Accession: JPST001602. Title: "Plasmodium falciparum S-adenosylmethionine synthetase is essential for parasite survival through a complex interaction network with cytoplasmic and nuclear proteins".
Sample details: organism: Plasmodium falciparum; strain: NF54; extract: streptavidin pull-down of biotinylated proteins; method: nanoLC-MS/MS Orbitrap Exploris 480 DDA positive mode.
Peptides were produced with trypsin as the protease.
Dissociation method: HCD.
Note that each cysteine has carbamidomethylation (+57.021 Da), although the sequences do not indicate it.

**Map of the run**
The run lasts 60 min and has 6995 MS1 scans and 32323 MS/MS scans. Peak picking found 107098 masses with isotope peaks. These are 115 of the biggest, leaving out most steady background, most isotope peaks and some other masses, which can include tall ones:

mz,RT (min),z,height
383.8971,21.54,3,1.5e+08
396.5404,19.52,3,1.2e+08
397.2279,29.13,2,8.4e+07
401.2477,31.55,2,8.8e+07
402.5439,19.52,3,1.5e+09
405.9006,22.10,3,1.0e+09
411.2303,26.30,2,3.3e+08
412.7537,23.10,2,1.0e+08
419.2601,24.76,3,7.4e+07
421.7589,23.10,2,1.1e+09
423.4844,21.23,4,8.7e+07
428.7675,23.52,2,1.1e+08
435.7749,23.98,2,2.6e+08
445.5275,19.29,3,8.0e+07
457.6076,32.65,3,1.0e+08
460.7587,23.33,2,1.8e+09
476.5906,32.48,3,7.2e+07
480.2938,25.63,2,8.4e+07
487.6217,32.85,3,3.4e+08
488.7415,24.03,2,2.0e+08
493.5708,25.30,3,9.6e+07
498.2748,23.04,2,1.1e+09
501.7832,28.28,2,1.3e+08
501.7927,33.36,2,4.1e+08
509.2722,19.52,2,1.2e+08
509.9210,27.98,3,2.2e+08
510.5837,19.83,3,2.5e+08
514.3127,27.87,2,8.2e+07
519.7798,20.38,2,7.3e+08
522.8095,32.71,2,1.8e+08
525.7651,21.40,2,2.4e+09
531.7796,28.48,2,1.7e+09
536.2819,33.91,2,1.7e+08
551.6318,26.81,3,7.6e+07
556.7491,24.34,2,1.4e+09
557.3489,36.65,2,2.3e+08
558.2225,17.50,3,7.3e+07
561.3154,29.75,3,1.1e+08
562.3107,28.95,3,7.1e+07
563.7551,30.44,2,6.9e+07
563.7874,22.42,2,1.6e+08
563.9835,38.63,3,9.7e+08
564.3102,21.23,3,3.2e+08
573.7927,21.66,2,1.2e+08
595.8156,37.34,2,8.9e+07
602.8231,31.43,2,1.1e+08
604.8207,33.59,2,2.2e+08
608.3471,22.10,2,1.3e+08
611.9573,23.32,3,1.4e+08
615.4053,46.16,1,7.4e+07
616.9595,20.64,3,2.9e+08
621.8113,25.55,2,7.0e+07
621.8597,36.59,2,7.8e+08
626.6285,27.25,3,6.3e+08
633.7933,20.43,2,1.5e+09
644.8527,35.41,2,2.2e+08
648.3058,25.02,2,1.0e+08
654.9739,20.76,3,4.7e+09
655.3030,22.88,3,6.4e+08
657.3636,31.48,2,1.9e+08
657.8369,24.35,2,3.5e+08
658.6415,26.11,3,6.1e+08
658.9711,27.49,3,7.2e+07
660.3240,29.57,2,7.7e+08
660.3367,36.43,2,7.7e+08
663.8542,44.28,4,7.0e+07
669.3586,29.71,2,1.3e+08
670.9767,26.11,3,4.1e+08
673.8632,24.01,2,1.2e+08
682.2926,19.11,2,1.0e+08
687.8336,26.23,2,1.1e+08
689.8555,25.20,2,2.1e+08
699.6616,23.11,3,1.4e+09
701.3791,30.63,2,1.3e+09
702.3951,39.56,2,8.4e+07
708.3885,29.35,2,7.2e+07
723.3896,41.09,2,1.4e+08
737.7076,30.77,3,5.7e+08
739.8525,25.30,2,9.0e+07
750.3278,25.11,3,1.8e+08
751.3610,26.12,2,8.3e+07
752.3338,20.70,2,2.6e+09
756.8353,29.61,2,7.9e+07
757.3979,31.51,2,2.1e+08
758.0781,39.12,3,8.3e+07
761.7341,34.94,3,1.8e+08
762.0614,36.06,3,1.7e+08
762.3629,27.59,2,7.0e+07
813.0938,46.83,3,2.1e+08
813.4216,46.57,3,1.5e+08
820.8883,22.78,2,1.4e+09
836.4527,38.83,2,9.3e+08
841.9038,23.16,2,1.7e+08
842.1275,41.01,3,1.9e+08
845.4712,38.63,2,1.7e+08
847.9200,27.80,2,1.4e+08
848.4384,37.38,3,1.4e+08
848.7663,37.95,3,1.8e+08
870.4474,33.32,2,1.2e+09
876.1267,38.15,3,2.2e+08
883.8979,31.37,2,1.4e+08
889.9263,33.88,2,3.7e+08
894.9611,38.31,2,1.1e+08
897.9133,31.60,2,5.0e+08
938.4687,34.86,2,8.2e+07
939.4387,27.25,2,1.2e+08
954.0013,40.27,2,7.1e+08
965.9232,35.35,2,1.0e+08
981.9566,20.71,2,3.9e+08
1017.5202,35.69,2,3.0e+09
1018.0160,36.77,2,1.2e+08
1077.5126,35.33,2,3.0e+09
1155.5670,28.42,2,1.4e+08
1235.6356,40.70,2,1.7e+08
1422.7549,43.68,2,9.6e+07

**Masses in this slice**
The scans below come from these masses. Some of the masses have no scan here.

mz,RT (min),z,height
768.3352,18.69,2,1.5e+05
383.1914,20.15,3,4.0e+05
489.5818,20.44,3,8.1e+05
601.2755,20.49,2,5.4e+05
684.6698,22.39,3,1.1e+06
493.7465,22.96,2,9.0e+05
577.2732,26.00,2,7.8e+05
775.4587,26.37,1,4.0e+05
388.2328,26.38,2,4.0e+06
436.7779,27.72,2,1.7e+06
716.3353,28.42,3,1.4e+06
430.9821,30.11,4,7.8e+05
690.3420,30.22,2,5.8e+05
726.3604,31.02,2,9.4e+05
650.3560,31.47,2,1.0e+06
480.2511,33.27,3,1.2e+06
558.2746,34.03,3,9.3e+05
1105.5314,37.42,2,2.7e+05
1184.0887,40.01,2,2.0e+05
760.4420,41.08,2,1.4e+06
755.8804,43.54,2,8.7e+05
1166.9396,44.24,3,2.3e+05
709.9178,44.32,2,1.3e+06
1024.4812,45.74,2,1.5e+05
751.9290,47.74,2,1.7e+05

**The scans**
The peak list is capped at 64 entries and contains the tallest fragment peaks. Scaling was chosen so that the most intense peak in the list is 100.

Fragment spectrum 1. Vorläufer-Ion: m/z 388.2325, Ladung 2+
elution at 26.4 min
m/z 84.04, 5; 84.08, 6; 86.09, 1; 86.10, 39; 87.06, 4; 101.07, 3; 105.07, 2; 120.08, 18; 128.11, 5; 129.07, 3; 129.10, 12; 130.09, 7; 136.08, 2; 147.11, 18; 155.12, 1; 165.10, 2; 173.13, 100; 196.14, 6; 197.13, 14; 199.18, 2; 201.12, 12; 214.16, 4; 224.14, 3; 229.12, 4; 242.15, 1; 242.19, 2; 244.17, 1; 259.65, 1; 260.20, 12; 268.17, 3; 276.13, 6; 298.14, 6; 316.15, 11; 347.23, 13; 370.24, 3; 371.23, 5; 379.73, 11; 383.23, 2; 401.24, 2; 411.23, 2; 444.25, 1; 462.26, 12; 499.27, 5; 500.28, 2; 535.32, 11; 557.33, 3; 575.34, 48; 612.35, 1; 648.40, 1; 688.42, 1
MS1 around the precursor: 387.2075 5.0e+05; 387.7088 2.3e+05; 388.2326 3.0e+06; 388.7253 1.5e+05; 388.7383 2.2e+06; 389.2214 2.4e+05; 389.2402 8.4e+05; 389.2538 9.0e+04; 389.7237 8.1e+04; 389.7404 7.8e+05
Assigned peaks:
imm. K-NH3	84.08
imm. L/I	86.10
y(1)-H2O	129.10
y(1)-NH3	130.09
y(1)	147.11
a(2)	173.13
b(2)	201.12
internal ID	229.12
y(2)-H2O	242.19
y(2)	260.20
internal IDS-H2O	298.14
internal IDS	316.15
y(3)	347.23
b(4)-H2O	411.23
y(4)-H2O	444.25
y(4)	462.26
y(5)-H2O	557.33
y(5)	575.34
y(6)	688.42
Proposed peptide: SIIDSLK (secure)

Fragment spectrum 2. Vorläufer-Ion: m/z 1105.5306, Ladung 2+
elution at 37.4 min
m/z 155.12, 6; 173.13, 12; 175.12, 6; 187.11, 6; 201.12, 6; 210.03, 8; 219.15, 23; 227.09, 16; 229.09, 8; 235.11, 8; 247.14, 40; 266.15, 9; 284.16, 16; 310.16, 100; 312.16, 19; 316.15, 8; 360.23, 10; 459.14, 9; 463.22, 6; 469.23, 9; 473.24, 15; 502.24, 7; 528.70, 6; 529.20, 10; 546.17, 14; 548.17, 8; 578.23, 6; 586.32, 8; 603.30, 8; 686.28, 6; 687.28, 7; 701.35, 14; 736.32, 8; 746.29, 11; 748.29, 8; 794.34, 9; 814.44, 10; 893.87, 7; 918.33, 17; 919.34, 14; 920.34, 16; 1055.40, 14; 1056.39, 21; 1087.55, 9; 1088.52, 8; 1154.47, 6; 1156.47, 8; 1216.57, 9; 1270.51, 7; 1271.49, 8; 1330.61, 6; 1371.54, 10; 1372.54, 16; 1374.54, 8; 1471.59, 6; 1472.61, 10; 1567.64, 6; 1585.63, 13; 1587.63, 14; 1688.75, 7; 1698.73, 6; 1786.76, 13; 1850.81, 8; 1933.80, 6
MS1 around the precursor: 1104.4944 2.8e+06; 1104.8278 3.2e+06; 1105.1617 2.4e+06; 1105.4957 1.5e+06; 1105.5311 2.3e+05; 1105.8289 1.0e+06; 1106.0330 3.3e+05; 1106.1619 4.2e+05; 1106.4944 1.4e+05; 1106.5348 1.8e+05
Assigned peaks:
a(2)	219.15
b(2)	247.14
b(3)	360.23
y(3)	473.24
y(4)	586.32
y(5)	701.35
y(6)	814.44
y(8)	1087.55
y(9)	1216.57
y(10)	1330.61
y(14)	1850.81
Proposed peptide: VFIYNNENECILDIYYK (secure)

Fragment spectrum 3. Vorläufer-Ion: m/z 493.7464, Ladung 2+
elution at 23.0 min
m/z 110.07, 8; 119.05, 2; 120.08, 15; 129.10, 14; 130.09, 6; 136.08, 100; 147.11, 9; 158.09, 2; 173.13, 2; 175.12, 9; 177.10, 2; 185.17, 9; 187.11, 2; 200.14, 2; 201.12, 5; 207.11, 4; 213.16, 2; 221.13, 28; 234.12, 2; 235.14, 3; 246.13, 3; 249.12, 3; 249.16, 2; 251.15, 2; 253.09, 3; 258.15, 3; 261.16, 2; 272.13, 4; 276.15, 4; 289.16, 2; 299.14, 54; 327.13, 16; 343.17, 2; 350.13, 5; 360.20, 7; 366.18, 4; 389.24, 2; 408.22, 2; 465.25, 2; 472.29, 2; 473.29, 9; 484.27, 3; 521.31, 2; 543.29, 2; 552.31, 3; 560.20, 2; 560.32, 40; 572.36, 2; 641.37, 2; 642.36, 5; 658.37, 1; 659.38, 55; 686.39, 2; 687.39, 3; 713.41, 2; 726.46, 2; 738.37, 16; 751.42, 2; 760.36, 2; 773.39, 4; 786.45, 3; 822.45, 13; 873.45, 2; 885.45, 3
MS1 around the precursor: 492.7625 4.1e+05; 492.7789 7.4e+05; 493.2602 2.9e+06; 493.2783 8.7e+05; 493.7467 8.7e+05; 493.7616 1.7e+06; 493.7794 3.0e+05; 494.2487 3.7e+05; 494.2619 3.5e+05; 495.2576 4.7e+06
Assigned peaks:
imm. F	120.08
y(1)-H2O	129.10
y(1)-NH3	130.09
imm. Y	136.08
y(1)	147.11
a(2)	221.13
b(2)	249.12
y(2)-H2O	258.15
y(2)	276.15
internal GEY	350.13
y(3)	389.24
y(4)	552.31
y(6)	738.37
y(7)	885.45
Proposed peptide: TFGEYIEK (secure)
Likely interfering peptide: YYVSLANR (2+, m/z 493.26): y(1) 175.12, y(2) 289.16, b(2) 327.13, y(3) 360.20, y(4) 473.29, y(5) 560.32, y(6) 659.38, y(7) 822.45

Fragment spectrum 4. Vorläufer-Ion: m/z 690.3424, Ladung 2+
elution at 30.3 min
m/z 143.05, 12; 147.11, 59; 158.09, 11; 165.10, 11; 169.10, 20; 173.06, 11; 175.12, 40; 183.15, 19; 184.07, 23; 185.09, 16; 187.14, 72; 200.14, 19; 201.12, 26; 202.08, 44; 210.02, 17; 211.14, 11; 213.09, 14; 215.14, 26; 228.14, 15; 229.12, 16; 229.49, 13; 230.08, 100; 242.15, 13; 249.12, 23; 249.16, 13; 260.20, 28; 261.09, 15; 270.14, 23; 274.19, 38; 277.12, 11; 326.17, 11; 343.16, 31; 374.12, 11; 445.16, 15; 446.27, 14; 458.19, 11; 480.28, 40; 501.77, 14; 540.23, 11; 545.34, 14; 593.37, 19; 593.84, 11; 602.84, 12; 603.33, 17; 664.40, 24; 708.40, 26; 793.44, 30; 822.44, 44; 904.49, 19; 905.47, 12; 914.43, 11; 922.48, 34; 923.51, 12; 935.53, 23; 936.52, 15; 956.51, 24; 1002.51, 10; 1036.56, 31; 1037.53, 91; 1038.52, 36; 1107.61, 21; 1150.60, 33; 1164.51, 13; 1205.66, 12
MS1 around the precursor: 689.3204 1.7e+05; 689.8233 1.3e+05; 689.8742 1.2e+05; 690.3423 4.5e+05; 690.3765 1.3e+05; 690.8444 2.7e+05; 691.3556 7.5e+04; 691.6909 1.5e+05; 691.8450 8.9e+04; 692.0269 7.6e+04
Assigned peaks:
y(1)	147.11
a(2)	202.08
b(2)	230.08
internal ALG	242.15
y(2)	260.20
b(3)	343.16
internal DEE	374.12
internal DEEA	445.16
b(4)	458.19
y(4)	480.28
y(5)	593.37
y(6)	664.40
y(7)	793.44
y(8)-H2O	904.49
y(8)-NH3	905.47
y(8)	922.48
y(9)	1037.53
y(10)	1150.60
Proposed peptide: NDLDEEALGYIK (secure)

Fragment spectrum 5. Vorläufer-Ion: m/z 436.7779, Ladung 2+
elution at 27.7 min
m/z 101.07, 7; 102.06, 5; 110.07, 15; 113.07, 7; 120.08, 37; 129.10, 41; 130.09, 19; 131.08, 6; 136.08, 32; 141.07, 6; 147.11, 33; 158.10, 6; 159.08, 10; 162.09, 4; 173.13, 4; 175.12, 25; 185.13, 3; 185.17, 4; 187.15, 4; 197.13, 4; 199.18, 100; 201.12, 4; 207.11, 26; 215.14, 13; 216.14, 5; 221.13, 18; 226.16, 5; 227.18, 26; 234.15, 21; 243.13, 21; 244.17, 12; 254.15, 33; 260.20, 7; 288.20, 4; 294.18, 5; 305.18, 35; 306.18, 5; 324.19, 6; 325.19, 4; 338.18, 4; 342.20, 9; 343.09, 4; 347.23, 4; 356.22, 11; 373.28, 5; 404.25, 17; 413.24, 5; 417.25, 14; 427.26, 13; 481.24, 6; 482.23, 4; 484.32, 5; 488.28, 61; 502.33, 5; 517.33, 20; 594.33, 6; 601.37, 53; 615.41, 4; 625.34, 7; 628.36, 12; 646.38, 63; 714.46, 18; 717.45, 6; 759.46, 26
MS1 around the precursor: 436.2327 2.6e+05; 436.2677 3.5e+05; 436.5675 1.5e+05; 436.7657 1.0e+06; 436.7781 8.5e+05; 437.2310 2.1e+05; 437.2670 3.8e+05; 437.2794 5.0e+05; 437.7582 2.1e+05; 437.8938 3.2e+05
Assigned peaks:
imm. E	102.06
y(1)-H2O	129.10
y(1)-NH3	130.09
y(1)	147.11
a(2)	199.18
y(2)-H2O	216.14
b(2)	227.18
y(2)	234.15
y(3)	305.18
internal ELV-H2O	324.19
internal ELV	342.20
b(3)	356.22
y(4)	404.25
internal ELVA	413.24
y(5)	517.33
y(6)-H2O	628.36
y(6)	646.38
y(7)	759.46
Proposed peptide: LLELVASK (secure)
Likely interfering peptide: GTLLALER (2+, m/z 436.77): b(2) 159.08, y(1) 175.12, y(3) 417.25, y(4) 488.28, y(5) 601.37, y(6) 714.46

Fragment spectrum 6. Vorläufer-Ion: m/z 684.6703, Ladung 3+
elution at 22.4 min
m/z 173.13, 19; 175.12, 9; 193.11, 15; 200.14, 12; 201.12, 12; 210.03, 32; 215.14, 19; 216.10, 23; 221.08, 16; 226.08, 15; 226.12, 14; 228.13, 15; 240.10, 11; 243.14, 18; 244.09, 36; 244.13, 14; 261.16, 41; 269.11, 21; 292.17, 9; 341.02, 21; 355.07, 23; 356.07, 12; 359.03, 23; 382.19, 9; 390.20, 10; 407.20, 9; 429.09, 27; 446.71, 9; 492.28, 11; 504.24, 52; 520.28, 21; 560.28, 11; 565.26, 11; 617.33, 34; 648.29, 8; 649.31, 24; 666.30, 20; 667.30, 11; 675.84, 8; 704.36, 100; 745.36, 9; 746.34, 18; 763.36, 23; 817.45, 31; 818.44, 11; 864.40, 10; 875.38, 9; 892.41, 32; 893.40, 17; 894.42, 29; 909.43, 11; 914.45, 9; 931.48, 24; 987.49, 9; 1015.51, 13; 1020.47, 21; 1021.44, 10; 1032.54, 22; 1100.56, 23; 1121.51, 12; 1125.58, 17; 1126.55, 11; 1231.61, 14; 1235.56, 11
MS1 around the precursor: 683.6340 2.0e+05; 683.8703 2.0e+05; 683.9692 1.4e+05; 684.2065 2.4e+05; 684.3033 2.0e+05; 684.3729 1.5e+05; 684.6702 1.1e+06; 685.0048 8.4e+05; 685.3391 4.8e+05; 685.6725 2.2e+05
Assigned peaks:
internal LS-CO	173.13
internal NL-CO	200.14
internal LS	201.12
internal IE-CO	215.14
internal TN	216.10
internal EN-H2O	226.08
internal NL	228.13
internal IE	243.14
internal EN	244.09
y(2)-NH3	244.13
y(2)	261.16
b(2)	292.17
b(6)^2	382.19
y(3)	390.20
b(3)	407.20
b(7)^2	446.71
a(4)	492.28
y(4)	504.24
b(4)	520.28
y(5)	617.33
b(5)	649.31
b(11)-NH3^2	666.30
y(6)	704.36
b(6)-H2O	745.36
b(6)-NH3	746.34
b(6)	763.36
y(7)	817.45
b(7)-NH3	875.38
b(7)	892.41
y(8)-NH3	914.45
y(8)	931.48
y(9)-NH3	1015.51
b(8)	1020.47
y(9)	1032.54
b(9)	1121.51
b(10)	1235.56
Proposed peptide: KYDIENEQTNLSINENK (secure)

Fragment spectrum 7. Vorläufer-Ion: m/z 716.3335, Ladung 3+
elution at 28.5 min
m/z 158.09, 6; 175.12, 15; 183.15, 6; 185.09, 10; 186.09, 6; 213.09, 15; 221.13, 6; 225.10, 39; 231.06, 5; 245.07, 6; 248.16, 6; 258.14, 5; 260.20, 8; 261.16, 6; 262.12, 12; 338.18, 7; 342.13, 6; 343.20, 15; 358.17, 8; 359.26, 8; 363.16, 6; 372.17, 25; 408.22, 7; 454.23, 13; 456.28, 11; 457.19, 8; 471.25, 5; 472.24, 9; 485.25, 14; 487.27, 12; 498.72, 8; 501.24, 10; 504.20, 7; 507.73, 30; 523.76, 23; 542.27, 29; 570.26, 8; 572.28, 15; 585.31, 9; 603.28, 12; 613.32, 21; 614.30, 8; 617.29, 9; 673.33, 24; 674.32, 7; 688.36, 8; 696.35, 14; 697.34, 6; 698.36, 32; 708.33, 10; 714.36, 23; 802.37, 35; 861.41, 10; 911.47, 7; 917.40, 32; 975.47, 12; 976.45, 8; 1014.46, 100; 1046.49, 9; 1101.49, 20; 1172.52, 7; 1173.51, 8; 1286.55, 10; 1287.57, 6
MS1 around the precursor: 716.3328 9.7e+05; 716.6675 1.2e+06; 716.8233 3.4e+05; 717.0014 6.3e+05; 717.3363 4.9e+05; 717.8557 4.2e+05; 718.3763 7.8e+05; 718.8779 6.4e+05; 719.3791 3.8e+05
Assigned peaks:
y(1)-NH3	158.09
y(1)	175.12
internal SP	185.09
internal NA	186.09
internal PD	213.09
b(2)	225.10
internal DE	245.07
internal FN	262.12
y(2)	338.18
internal PDE	342.13
internal LQT	343.20
internal TFN	363.16
b(3)	372.17
b(4)	485.25
y(8)-H2O^2	498.72
y(3)	501.24
y(8)^2	507.73
b(9)^2	523.76
y(4)	572.28
a(5)	585.31
b(5)	613.32
y(5)	673.33
b(6)-H2O	696.35
b(6)-NH3	697.34
b(6)	714.36
y(6)	802.37
b(7)	861.41
y(7)	917.40
b(8)	975.47
y(8)	1014.46
b(9)	1046.49
y(9)	1101.49
y(10)	1172.52
y(11)	1286.55
Proposed peptide: SHFLQTFNASPDETAYYR (secure)

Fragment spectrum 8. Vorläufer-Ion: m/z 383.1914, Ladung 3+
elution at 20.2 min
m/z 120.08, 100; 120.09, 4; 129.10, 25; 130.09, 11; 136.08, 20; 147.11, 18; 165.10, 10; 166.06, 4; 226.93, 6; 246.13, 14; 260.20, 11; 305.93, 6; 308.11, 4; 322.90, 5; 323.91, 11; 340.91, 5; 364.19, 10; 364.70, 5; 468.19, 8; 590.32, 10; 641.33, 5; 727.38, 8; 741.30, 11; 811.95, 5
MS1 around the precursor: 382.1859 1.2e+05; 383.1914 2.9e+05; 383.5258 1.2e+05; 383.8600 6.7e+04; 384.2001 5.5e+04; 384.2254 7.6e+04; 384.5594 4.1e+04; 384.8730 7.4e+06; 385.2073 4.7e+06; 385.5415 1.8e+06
Assigned peaks:
imm. F	120.08
y(1)-H2O	129.10
y(1)-NH3	130.09
y(1)	147.11
y(2)	260.20
b(2)	308.11
y(6)^2	364.19
internal HSNE	468.19
y(5)	590.32
y(6)	727.38
Proposed peptide: FCIHSNEIK (secure)

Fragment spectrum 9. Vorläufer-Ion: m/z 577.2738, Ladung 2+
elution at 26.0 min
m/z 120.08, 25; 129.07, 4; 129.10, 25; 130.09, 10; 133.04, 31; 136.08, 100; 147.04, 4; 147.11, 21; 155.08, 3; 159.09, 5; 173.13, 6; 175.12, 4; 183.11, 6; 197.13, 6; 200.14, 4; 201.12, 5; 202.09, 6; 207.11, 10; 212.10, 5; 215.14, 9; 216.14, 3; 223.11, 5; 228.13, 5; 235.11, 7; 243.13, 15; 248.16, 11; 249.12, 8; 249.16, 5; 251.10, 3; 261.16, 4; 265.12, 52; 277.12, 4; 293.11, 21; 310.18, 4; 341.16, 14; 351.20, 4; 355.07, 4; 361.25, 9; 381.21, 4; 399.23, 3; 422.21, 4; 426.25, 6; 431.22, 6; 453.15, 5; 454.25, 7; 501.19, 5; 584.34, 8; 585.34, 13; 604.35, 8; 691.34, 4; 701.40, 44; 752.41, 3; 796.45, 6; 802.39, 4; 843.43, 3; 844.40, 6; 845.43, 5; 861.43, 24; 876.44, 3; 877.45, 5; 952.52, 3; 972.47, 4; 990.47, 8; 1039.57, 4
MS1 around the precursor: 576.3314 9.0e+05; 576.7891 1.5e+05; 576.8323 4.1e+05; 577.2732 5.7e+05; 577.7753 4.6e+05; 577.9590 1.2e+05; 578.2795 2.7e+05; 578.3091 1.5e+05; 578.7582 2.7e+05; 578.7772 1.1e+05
Assigned peaks:
y(1)-H2O	129.10
y(1)-NH3	130.09
imm. C(cam)	133.04
imm. Y	136.08
y(1)	147.11
internal PG	155.08
imm. W	159.09
internal LT-H2O	197.13
internal LT	215.14
y(2)	248.16
a(2)	265.12
b(2)	293.11
internal PGW	341.16
y(6)^2	351.20
y(3)	361.25
y(7)-H2O^2	422.21
y(7)^2	431.22
b(3)	453.15
internal PGWL	454.25
y(5)	604.35
y(6)	701.40
y(7)-H2O	843.43
y(7)-NH3	844.40
y(7)	861.43
y(8)-H2O	972.47
y(8)	990.47
Proposed peptide: YECPGWLTK (secure)

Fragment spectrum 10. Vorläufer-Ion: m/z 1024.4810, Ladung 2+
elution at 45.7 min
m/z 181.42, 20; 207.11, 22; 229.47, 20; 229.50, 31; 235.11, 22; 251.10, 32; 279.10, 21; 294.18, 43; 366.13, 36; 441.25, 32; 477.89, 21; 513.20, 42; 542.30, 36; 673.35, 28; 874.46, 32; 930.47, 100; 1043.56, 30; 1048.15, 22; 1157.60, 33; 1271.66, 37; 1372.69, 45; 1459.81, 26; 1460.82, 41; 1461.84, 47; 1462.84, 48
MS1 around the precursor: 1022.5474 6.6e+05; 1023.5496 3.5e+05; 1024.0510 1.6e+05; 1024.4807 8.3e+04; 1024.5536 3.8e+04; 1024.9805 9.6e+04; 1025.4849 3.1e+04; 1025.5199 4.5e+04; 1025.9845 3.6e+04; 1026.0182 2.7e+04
Assigned peaks:
a(2)	207.11
b(2)	235.11
internal SY	251.10
internal YD	279.10
y(2)	294.18
internal SYD	366.13
y(3)	441.25
b(4)	513.20
y(4)	542.30
y(8)	930.47
y(9)	1043.56
y(10)	1157.60
y(12)	1372.69
Proposed peptide: FSYDYTNNLGSLMTFFK (secure)

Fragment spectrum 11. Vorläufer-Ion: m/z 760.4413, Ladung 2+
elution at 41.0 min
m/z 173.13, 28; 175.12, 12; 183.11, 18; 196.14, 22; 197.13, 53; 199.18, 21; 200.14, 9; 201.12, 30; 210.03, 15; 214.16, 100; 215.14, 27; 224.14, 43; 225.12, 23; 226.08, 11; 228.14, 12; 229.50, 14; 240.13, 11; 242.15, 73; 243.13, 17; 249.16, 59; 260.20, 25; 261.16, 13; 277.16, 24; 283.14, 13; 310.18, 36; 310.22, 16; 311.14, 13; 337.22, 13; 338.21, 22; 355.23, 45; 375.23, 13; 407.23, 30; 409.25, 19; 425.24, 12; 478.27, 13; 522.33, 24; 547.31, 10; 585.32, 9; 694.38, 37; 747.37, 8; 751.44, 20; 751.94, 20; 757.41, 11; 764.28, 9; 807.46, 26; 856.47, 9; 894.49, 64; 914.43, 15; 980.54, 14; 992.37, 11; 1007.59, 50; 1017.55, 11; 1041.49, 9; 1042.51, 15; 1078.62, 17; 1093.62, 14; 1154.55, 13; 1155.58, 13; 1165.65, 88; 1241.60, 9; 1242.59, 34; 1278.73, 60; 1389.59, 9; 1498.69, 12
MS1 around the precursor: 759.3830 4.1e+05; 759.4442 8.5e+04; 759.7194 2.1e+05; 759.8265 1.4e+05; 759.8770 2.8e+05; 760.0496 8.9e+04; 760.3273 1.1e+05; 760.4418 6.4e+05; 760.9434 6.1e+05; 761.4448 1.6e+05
Assigned peaks:
internal IS-CO	173.13
internal IS-H2O	183.11
internal IS	201.12
a(2)	214.16
b(2)-H2O	224.14
b(2)-NH3	225.12
b(2)	242.15
y(2)	310.18
b(3)-H2O	337.22
b(3)-NH3	338.21
b(3)	355.23
y(3)	409.25
b(4)-NH3	425.24
y(4)	522.33
y(6)	694.38
p-H2O^2	751.44
y(7)	807.46
y(8)	894.49
b(10)-H2O	980.54
y(9)	1007.59
y(10)	1078.62
b(11)-H2O	1093.62
y(11)	1165.65
y(12)	1278.73
Proposed peptide: QLISALSLGDLVYK (secure)

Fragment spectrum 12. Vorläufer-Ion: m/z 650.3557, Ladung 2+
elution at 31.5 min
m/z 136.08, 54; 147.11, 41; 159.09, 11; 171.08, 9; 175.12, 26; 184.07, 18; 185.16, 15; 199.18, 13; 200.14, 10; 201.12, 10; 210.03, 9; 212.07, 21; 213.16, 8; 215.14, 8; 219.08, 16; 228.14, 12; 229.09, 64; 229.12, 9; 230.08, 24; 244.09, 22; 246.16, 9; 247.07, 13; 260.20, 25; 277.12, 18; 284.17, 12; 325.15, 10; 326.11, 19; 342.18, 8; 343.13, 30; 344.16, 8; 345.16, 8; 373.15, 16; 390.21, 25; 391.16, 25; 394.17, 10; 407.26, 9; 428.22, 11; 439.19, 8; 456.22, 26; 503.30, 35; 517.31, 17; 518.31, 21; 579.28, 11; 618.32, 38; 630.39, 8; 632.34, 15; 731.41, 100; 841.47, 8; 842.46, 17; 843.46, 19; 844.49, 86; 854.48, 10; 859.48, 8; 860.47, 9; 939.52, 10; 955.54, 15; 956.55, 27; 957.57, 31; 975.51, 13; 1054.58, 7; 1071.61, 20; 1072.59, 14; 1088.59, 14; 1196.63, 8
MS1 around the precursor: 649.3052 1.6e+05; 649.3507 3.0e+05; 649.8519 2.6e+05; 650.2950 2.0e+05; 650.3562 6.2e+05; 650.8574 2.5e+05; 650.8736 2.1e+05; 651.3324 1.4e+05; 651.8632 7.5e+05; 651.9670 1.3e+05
Assigned peaks:
y(1)	175.12
internal NL-CO	200.14
internal ID-CO	201.12
b(2)-NH3	212.07
internal IT	215.14
internal NL	228.14
b(2)	229.09
internal ID	229.12
b(3)-NH3	326.11
internal NNL	342.18
b(3)	343.13
y(3)	390.21
a(4)	428.22
b(4)-NH3	439.19
b(4)	456.22
y(4)	503.30
y(5)	618.32
y(6)	731.41
y(7)	844.49
y(8)	957.57
y(9)-NH3	1054.58
y(9)	1071.61
Proposed peptide: NNNLIIDITNR (secure)

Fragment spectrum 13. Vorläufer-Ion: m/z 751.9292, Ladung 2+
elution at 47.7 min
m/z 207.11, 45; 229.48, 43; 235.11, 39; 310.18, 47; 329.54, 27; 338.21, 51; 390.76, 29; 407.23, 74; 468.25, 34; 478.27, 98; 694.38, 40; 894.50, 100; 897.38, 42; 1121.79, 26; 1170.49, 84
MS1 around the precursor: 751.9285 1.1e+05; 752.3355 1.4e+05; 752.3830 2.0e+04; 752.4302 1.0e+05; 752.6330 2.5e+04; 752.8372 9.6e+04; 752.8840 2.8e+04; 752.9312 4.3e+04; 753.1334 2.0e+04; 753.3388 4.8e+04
Relative to scan 11, this peptide measures about 17.02 Da lighter. The peaks in common include scan 11's y(2), y(6) and y(8). Shifted by that mass: scan 11's b(3) to 338.21.
Assigned peaks:
b(2)-H2O	207.11
y(2)	310.18
b(3)	338.21
b(4)-H2O	407.23
b(5)-H2O	478.27
y(6)	694.38
y(8)	894.50
Proposed peptide: [Gln->pyro-Glu]-QLISALSLGDLVYK (probable)

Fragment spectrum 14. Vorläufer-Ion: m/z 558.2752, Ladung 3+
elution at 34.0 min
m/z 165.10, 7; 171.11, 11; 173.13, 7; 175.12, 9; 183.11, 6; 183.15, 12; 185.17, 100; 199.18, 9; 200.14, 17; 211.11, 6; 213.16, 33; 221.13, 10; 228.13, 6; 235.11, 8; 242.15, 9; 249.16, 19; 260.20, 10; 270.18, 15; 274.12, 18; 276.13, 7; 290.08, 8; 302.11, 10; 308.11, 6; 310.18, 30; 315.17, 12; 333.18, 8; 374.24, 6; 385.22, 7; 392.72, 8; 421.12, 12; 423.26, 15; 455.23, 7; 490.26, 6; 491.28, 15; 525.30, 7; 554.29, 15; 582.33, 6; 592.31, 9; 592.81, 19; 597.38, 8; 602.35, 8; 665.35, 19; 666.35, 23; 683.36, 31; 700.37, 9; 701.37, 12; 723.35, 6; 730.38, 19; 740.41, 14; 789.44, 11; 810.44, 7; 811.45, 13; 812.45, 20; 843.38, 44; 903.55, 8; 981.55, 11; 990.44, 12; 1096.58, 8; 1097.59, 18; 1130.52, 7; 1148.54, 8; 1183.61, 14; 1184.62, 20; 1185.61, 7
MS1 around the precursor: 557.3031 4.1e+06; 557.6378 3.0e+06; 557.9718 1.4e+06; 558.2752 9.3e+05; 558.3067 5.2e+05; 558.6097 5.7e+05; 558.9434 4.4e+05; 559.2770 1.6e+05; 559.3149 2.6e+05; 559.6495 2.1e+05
Assigned peaks:
b(2)-NH3	183.11
b(2)	200.14
y(2)	310.18
b(3)	315.17
b(7)-H2O^2	333.18
internal CEM	421.12
y(3)	423.26
b(5)	525.30
y(4)	554.29
b(6)	582.33
b(7)-H2O	665.35
b(7)-NH3	666.35
b(7)	683.36
y(6)	843.38
y(7)	990.44
y(9)-H2O	1130.52
Proposed peptide: AKDPIGTFCEMLYK (secure)

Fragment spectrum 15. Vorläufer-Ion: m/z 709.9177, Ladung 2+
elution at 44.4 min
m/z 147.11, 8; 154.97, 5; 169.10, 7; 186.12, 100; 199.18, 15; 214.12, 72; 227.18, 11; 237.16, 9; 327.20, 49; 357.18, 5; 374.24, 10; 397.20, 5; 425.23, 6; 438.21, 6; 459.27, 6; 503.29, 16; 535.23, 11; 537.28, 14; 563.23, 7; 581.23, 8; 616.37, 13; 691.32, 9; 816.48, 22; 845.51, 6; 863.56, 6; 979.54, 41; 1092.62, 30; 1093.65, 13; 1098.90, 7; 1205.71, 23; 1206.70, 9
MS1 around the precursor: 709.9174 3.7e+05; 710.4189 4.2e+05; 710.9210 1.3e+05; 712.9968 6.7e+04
Assigned peaks:
y(1)	147.11
a(2)	186.12
internal IL-CO	199.18
b(2)	214.12
internal IL	227.18
b(3)	327.20
internal LEN	357.18
y(3)	374.24
y(4)	503.29
y(5)	616.37
y(7)	816.48
y(8)	979.54
y(9)	1092.62
y(10)	1205.71
Proposed peptide: NVILYSILENIK (secure)

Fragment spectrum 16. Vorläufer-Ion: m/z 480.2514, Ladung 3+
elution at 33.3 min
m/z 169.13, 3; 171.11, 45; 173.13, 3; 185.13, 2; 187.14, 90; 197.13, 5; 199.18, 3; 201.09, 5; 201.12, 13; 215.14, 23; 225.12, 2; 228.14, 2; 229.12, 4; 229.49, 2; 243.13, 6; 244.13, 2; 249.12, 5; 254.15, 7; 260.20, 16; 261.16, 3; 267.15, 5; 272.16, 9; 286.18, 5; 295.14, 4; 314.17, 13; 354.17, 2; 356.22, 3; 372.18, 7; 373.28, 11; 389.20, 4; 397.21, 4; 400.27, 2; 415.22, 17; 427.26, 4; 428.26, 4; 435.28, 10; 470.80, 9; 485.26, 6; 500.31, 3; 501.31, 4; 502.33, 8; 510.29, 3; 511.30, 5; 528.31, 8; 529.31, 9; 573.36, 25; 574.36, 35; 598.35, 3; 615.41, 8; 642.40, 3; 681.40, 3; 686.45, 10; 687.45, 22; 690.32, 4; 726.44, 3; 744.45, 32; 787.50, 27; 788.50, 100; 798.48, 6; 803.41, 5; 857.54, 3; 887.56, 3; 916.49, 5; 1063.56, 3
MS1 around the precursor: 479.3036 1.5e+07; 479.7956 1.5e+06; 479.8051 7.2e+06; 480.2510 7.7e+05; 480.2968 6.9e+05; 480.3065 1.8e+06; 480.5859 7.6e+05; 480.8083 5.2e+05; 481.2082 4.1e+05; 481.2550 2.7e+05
Assigned peaks:
a(2)	201.12
b(2)	229.12
y(2)	261.16
y(5)	690.32
y(6)	803.41
y(7)	916.49
y(8)	1063.56
Proposed peptide: VEFFLLHEYNK (probable)
Likely interfering peptide: AVTLAEIIK (2+, m/z 479.30): b(2) 171.11, y(2) 260.20, b(3) 272.16, y(3) 373.28, y(4) 502.33, y(5) 573.36, y(6) 686.45, y(7) 787.50

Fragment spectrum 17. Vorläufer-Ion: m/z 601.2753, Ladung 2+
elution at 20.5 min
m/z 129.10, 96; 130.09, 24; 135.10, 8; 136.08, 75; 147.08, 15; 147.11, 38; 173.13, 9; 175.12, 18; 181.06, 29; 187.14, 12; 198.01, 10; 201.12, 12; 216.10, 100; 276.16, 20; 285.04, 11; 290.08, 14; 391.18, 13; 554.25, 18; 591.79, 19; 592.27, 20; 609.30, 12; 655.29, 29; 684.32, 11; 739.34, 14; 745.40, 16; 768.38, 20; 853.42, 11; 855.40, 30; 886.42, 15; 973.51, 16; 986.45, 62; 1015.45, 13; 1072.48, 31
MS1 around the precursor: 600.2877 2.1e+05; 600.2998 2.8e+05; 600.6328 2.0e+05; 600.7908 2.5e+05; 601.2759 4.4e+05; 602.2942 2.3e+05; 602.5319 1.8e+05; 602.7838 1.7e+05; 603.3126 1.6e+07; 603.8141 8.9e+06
Assigned peaks:
y(1)-H2O	129.10
y(1)-NH3	130.09
imm. Y	136.08
y(1)	147.11
internal SI-CO	173.13
internal SI	201.12
b(2)	216.10
y(2)	276.16
y(3)	391.18
y(4)	554.25
p-H2O^2	592.27
y(5)	655.29
y(6)	768.38
y(7)	855.40
y(8)	986.45
Proposed peptide: SQMSITYDEK (secure)

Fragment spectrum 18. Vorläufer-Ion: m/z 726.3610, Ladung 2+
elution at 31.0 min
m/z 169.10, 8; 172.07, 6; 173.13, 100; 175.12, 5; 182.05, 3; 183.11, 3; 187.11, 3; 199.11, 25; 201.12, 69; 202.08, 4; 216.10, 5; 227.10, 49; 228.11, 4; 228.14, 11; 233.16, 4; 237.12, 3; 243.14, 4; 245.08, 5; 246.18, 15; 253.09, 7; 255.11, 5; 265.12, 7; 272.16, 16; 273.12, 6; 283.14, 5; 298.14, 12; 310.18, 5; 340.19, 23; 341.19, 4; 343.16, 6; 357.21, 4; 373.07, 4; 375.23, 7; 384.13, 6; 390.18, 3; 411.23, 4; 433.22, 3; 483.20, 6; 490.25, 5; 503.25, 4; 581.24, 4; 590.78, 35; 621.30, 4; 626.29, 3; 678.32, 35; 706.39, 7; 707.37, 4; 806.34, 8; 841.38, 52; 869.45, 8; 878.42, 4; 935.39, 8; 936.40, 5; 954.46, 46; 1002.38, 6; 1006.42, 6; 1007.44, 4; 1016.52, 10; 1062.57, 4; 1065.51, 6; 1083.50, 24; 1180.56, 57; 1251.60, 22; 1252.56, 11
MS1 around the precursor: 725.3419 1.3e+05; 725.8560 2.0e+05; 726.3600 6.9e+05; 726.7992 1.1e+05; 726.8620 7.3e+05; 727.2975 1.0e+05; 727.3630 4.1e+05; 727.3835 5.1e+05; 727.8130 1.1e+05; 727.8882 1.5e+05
Assigned peaks:
internal AP	169.10
a(2)	173.13
b(2)-H2O	183.11
internal PE-CO	199.11
b(2)	201.12
internal PE	227.10
internal EL	243.14
internal DE	245.08
y(2)	246.18
b(3)	272.16
internal APE	298.14
internal PEL	340.19
y(3)-H2O	357.21
y(3)	375.23
internal IAPE	411.23
y(4)	490.25
internal PELY	503.25
y(10)^2	590.78
y(5)	621.30
y(6)	678.32
y(7)	841.38
y(8)	954.46
y(9)-H2O	1065.51
y(9)	1083.50
y(10)	1180.56
y(11)	1251.60
Proposed peptide: SIAPELYGMDEVK (secure)

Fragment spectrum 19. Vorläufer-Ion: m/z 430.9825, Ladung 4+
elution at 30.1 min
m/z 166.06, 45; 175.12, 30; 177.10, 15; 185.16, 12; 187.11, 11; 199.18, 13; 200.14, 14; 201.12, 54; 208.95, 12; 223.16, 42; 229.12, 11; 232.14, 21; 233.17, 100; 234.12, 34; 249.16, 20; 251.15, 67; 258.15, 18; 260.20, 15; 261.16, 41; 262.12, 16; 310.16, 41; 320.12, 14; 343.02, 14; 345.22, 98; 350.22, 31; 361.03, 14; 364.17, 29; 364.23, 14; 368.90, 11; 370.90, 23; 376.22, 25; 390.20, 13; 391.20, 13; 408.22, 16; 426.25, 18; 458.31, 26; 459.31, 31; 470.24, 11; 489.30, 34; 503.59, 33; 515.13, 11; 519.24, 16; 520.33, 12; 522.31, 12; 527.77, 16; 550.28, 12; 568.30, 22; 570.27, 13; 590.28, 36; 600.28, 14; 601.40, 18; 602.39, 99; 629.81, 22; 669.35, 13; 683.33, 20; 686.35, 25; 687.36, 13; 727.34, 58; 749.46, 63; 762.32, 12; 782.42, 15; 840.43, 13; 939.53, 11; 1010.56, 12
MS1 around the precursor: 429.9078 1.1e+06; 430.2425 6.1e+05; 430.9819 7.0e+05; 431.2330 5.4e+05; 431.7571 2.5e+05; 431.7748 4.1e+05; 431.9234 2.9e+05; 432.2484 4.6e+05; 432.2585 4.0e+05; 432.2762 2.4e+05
Assigned peaks:
a(2)	185.16
y(2)-H2O	258.15
internal GFD	320.12
b(3)	350.22
y(6)^2	364.17
y(3)	390.20
y(8)^2	470.24
y(13)^3	503.59
y(4)	519.24
b(5)	520.33
y(9)^2	527.77
y(5)	590.28
y(11)^2	629.81
y(12)^2	686.35
y(6)	727.34
b(7)	782.42
y(7)	840.43
Proposed peptide: VIHIGFDVIHAENEK (secure)
Likely interfering peptide: IFLLTQK (2+, m/z 431.77): b(2) 261.16, y(3) 376.22, y(4) 489.30, y(5) 602.39, y(6) 749.46

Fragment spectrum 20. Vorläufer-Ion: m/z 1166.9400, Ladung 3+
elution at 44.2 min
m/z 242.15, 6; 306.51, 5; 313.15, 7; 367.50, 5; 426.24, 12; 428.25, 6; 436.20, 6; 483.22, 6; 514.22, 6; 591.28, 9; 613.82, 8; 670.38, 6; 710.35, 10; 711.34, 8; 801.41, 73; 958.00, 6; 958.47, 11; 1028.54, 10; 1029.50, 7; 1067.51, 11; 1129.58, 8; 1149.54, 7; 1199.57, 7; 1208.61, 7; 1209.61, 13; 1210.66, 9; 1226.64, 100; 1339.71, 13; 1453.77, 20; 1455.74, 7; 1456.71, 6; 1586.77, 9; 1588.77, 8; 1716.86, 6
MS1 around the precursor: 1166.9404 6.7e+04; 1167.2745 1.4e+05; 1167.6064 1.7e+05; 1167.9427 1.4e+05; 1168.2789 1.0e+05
Assigned peaks:
b(2)	242.15
internal NLPT	426.24
internal SINL	428.25
b(5)-NH3	483.22
y(5)	591.28
y(11)^2	613.82
y(12)^2	670.38
b(7)-NH3	710.35
y(7)	801.41
b(17)-NH3^2	958.47
y(9)	1028.54
b(10)-NH3	1067.51
y(10)	1129.58
b(11)	1199.57
y(11)-H2O	1208.61
y(11)-NH3	1209.61
y(11)	1226.64
y(12)	1339.71
y(13)	1453.77
b(14)-NH3	1586.77
b(15)	1716.86
Proposed peptide: QIGNSQVEDIDKYLIESINLPTNLPLNDSQK (probable)

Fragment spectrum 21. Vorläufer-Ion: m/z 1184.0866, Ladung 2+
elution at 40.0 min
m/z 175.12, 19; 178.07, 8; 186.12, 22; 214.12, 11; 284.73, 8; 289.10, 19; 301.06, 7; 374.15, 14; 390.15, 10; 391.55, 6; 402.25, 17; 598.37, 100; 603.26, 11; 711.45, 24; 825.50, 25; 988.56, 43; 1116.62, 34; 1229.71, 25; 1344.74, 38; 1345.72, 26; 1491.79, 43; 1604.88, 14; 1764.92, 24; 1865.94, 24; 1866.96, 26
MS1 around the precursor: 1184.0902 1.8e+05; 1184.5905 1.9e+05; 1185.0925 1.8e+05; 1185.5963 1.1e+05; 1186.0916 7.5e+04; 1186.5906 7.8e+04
Assigned peaks:
y(1)	175.12
a(2)	186.12
b(2)	214.12
internal CQ	289.10
b(3)	374.15
internal CQT	390.15
y(3)	402.25
y(5)	598.37
b(5)	603.26
y(6)	711.45
y(7)	825.50
y(8)	988.56
y(9)	1116.62
y(10)	1229.71
y(11)	1344.74
y(12)	1491.79
y(13)	1604.88
y(14)	1764.92
Proposed peptide: NVCQTCLFDLQYNLPVQVR (secure)

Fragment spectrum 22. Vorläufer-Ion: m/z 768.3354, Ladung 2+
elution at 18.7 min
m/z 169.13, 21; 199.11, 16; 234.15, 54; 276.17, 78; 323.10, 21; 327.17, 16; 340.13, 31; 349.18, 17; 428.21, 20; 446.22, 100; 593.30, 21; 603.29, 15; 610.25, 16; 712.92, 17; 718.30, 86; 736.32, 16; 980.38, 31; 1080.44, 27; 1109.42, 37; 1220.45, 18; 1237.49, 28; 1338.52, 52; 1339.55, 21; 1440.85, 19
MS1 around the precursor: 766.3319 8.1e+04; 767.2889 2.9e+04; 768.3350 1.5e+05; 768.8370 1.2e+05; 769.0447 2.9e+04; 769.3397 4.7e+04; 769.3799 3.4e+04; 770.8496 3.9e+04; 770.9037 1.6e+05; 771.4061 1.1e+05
Assigned peaks:
y(2)	234.15
b(3)-NH3	340.13
y(3)	349.18
y(4)-H2O	428.21
y(4)	446.22
y(5)	593.30
y(9)	1080.44
Proposed peptide: QNNVDENEFPN[Deamidated]SK (probable)

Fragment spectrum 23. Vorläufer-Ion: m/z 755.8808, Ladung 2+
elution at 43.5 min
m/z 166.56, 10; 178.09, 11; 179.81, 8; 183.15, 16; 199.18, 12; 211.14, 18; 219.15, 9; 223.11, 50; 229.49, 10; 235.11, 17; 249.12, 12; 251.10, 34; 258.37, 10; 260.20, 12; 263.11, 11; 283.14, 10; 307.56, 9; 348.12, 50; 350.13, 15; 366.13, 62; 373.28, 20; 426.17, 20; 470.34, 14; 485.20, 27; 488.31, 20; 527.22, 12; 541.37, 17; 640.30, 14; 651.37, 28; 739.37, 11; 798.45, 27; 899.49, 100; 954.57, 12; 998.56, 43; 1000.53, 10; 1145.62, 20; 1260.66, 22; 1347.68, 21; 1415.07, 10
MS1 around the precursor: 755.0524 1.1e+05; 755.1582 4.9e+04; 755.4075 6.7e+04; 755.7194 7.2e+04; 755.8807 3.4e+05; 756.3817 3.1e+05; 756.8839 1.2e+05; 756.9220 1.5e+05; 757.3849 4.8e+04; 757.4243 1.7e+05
Assigned peaks:
a(2)	223.11
internal TF	249.12
b(2)	251.10
b(3)-H2O	348.12
internal SDF	350.13
b(3)	366.13
y(3)	373.28
internal FYD	426.17
y(4)	488.31
internal TFYD	527.22
y(5)	651.37
y(6)	798.45
y(7)	899.49
y(8)	998.56
y(9)	1145.62
y(10)	1260.66
y(11)	1347.68
Proposed peptide: YSDFVTFYDLLK (secure)

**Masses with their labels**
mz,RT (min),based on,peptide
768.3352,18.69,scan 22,QNNVDENEFPN[Deamidated]SK
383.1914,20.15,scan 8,FCIHSNEIK
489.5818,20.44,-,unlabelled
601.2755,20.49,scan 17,SQMSITYDEK
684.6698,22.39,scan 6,KYDIENEQTNLSINENK
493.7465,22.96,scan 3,TFGEYIEK
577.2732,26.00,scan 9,YECPGWLTK
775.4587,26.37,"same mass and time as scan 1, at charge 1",SIIDSLK
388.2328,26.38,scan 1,SIIDSLK
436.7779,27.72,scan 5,LLELVASK
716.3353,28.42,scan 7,SHFLQTFNASPDETAYYR
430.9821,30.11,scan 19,VIHIGFDVIHAENEK
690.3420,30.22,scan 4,NDLDEEALGYIK
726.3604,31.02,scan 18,SIAPELYGMDEVK
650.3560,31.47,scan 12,NNNLIIDITNR
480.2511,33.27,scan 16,VEFFLLHEYNK
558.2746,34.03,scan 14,AKDPIGTFCEMLYK
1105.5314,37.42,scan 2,VFIYNNENECILDIYYK
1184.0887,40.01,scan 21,NVCQTCLFDLQYNLPVQVR
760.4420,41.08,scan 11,QLISALSLGDLVYK
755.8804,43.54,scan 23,YSDFVTFYDLLK
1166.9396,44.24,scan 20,QIGNSQVEDIDKYLIESINLPTNLPLNDSQK
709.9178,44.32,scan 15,NVILYSILENIK
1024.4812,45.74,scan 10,FSYDYTNNLGSLMTFFK
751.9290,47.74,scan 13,[Gln->pyro-Glu]-QLISALSLGDLVYK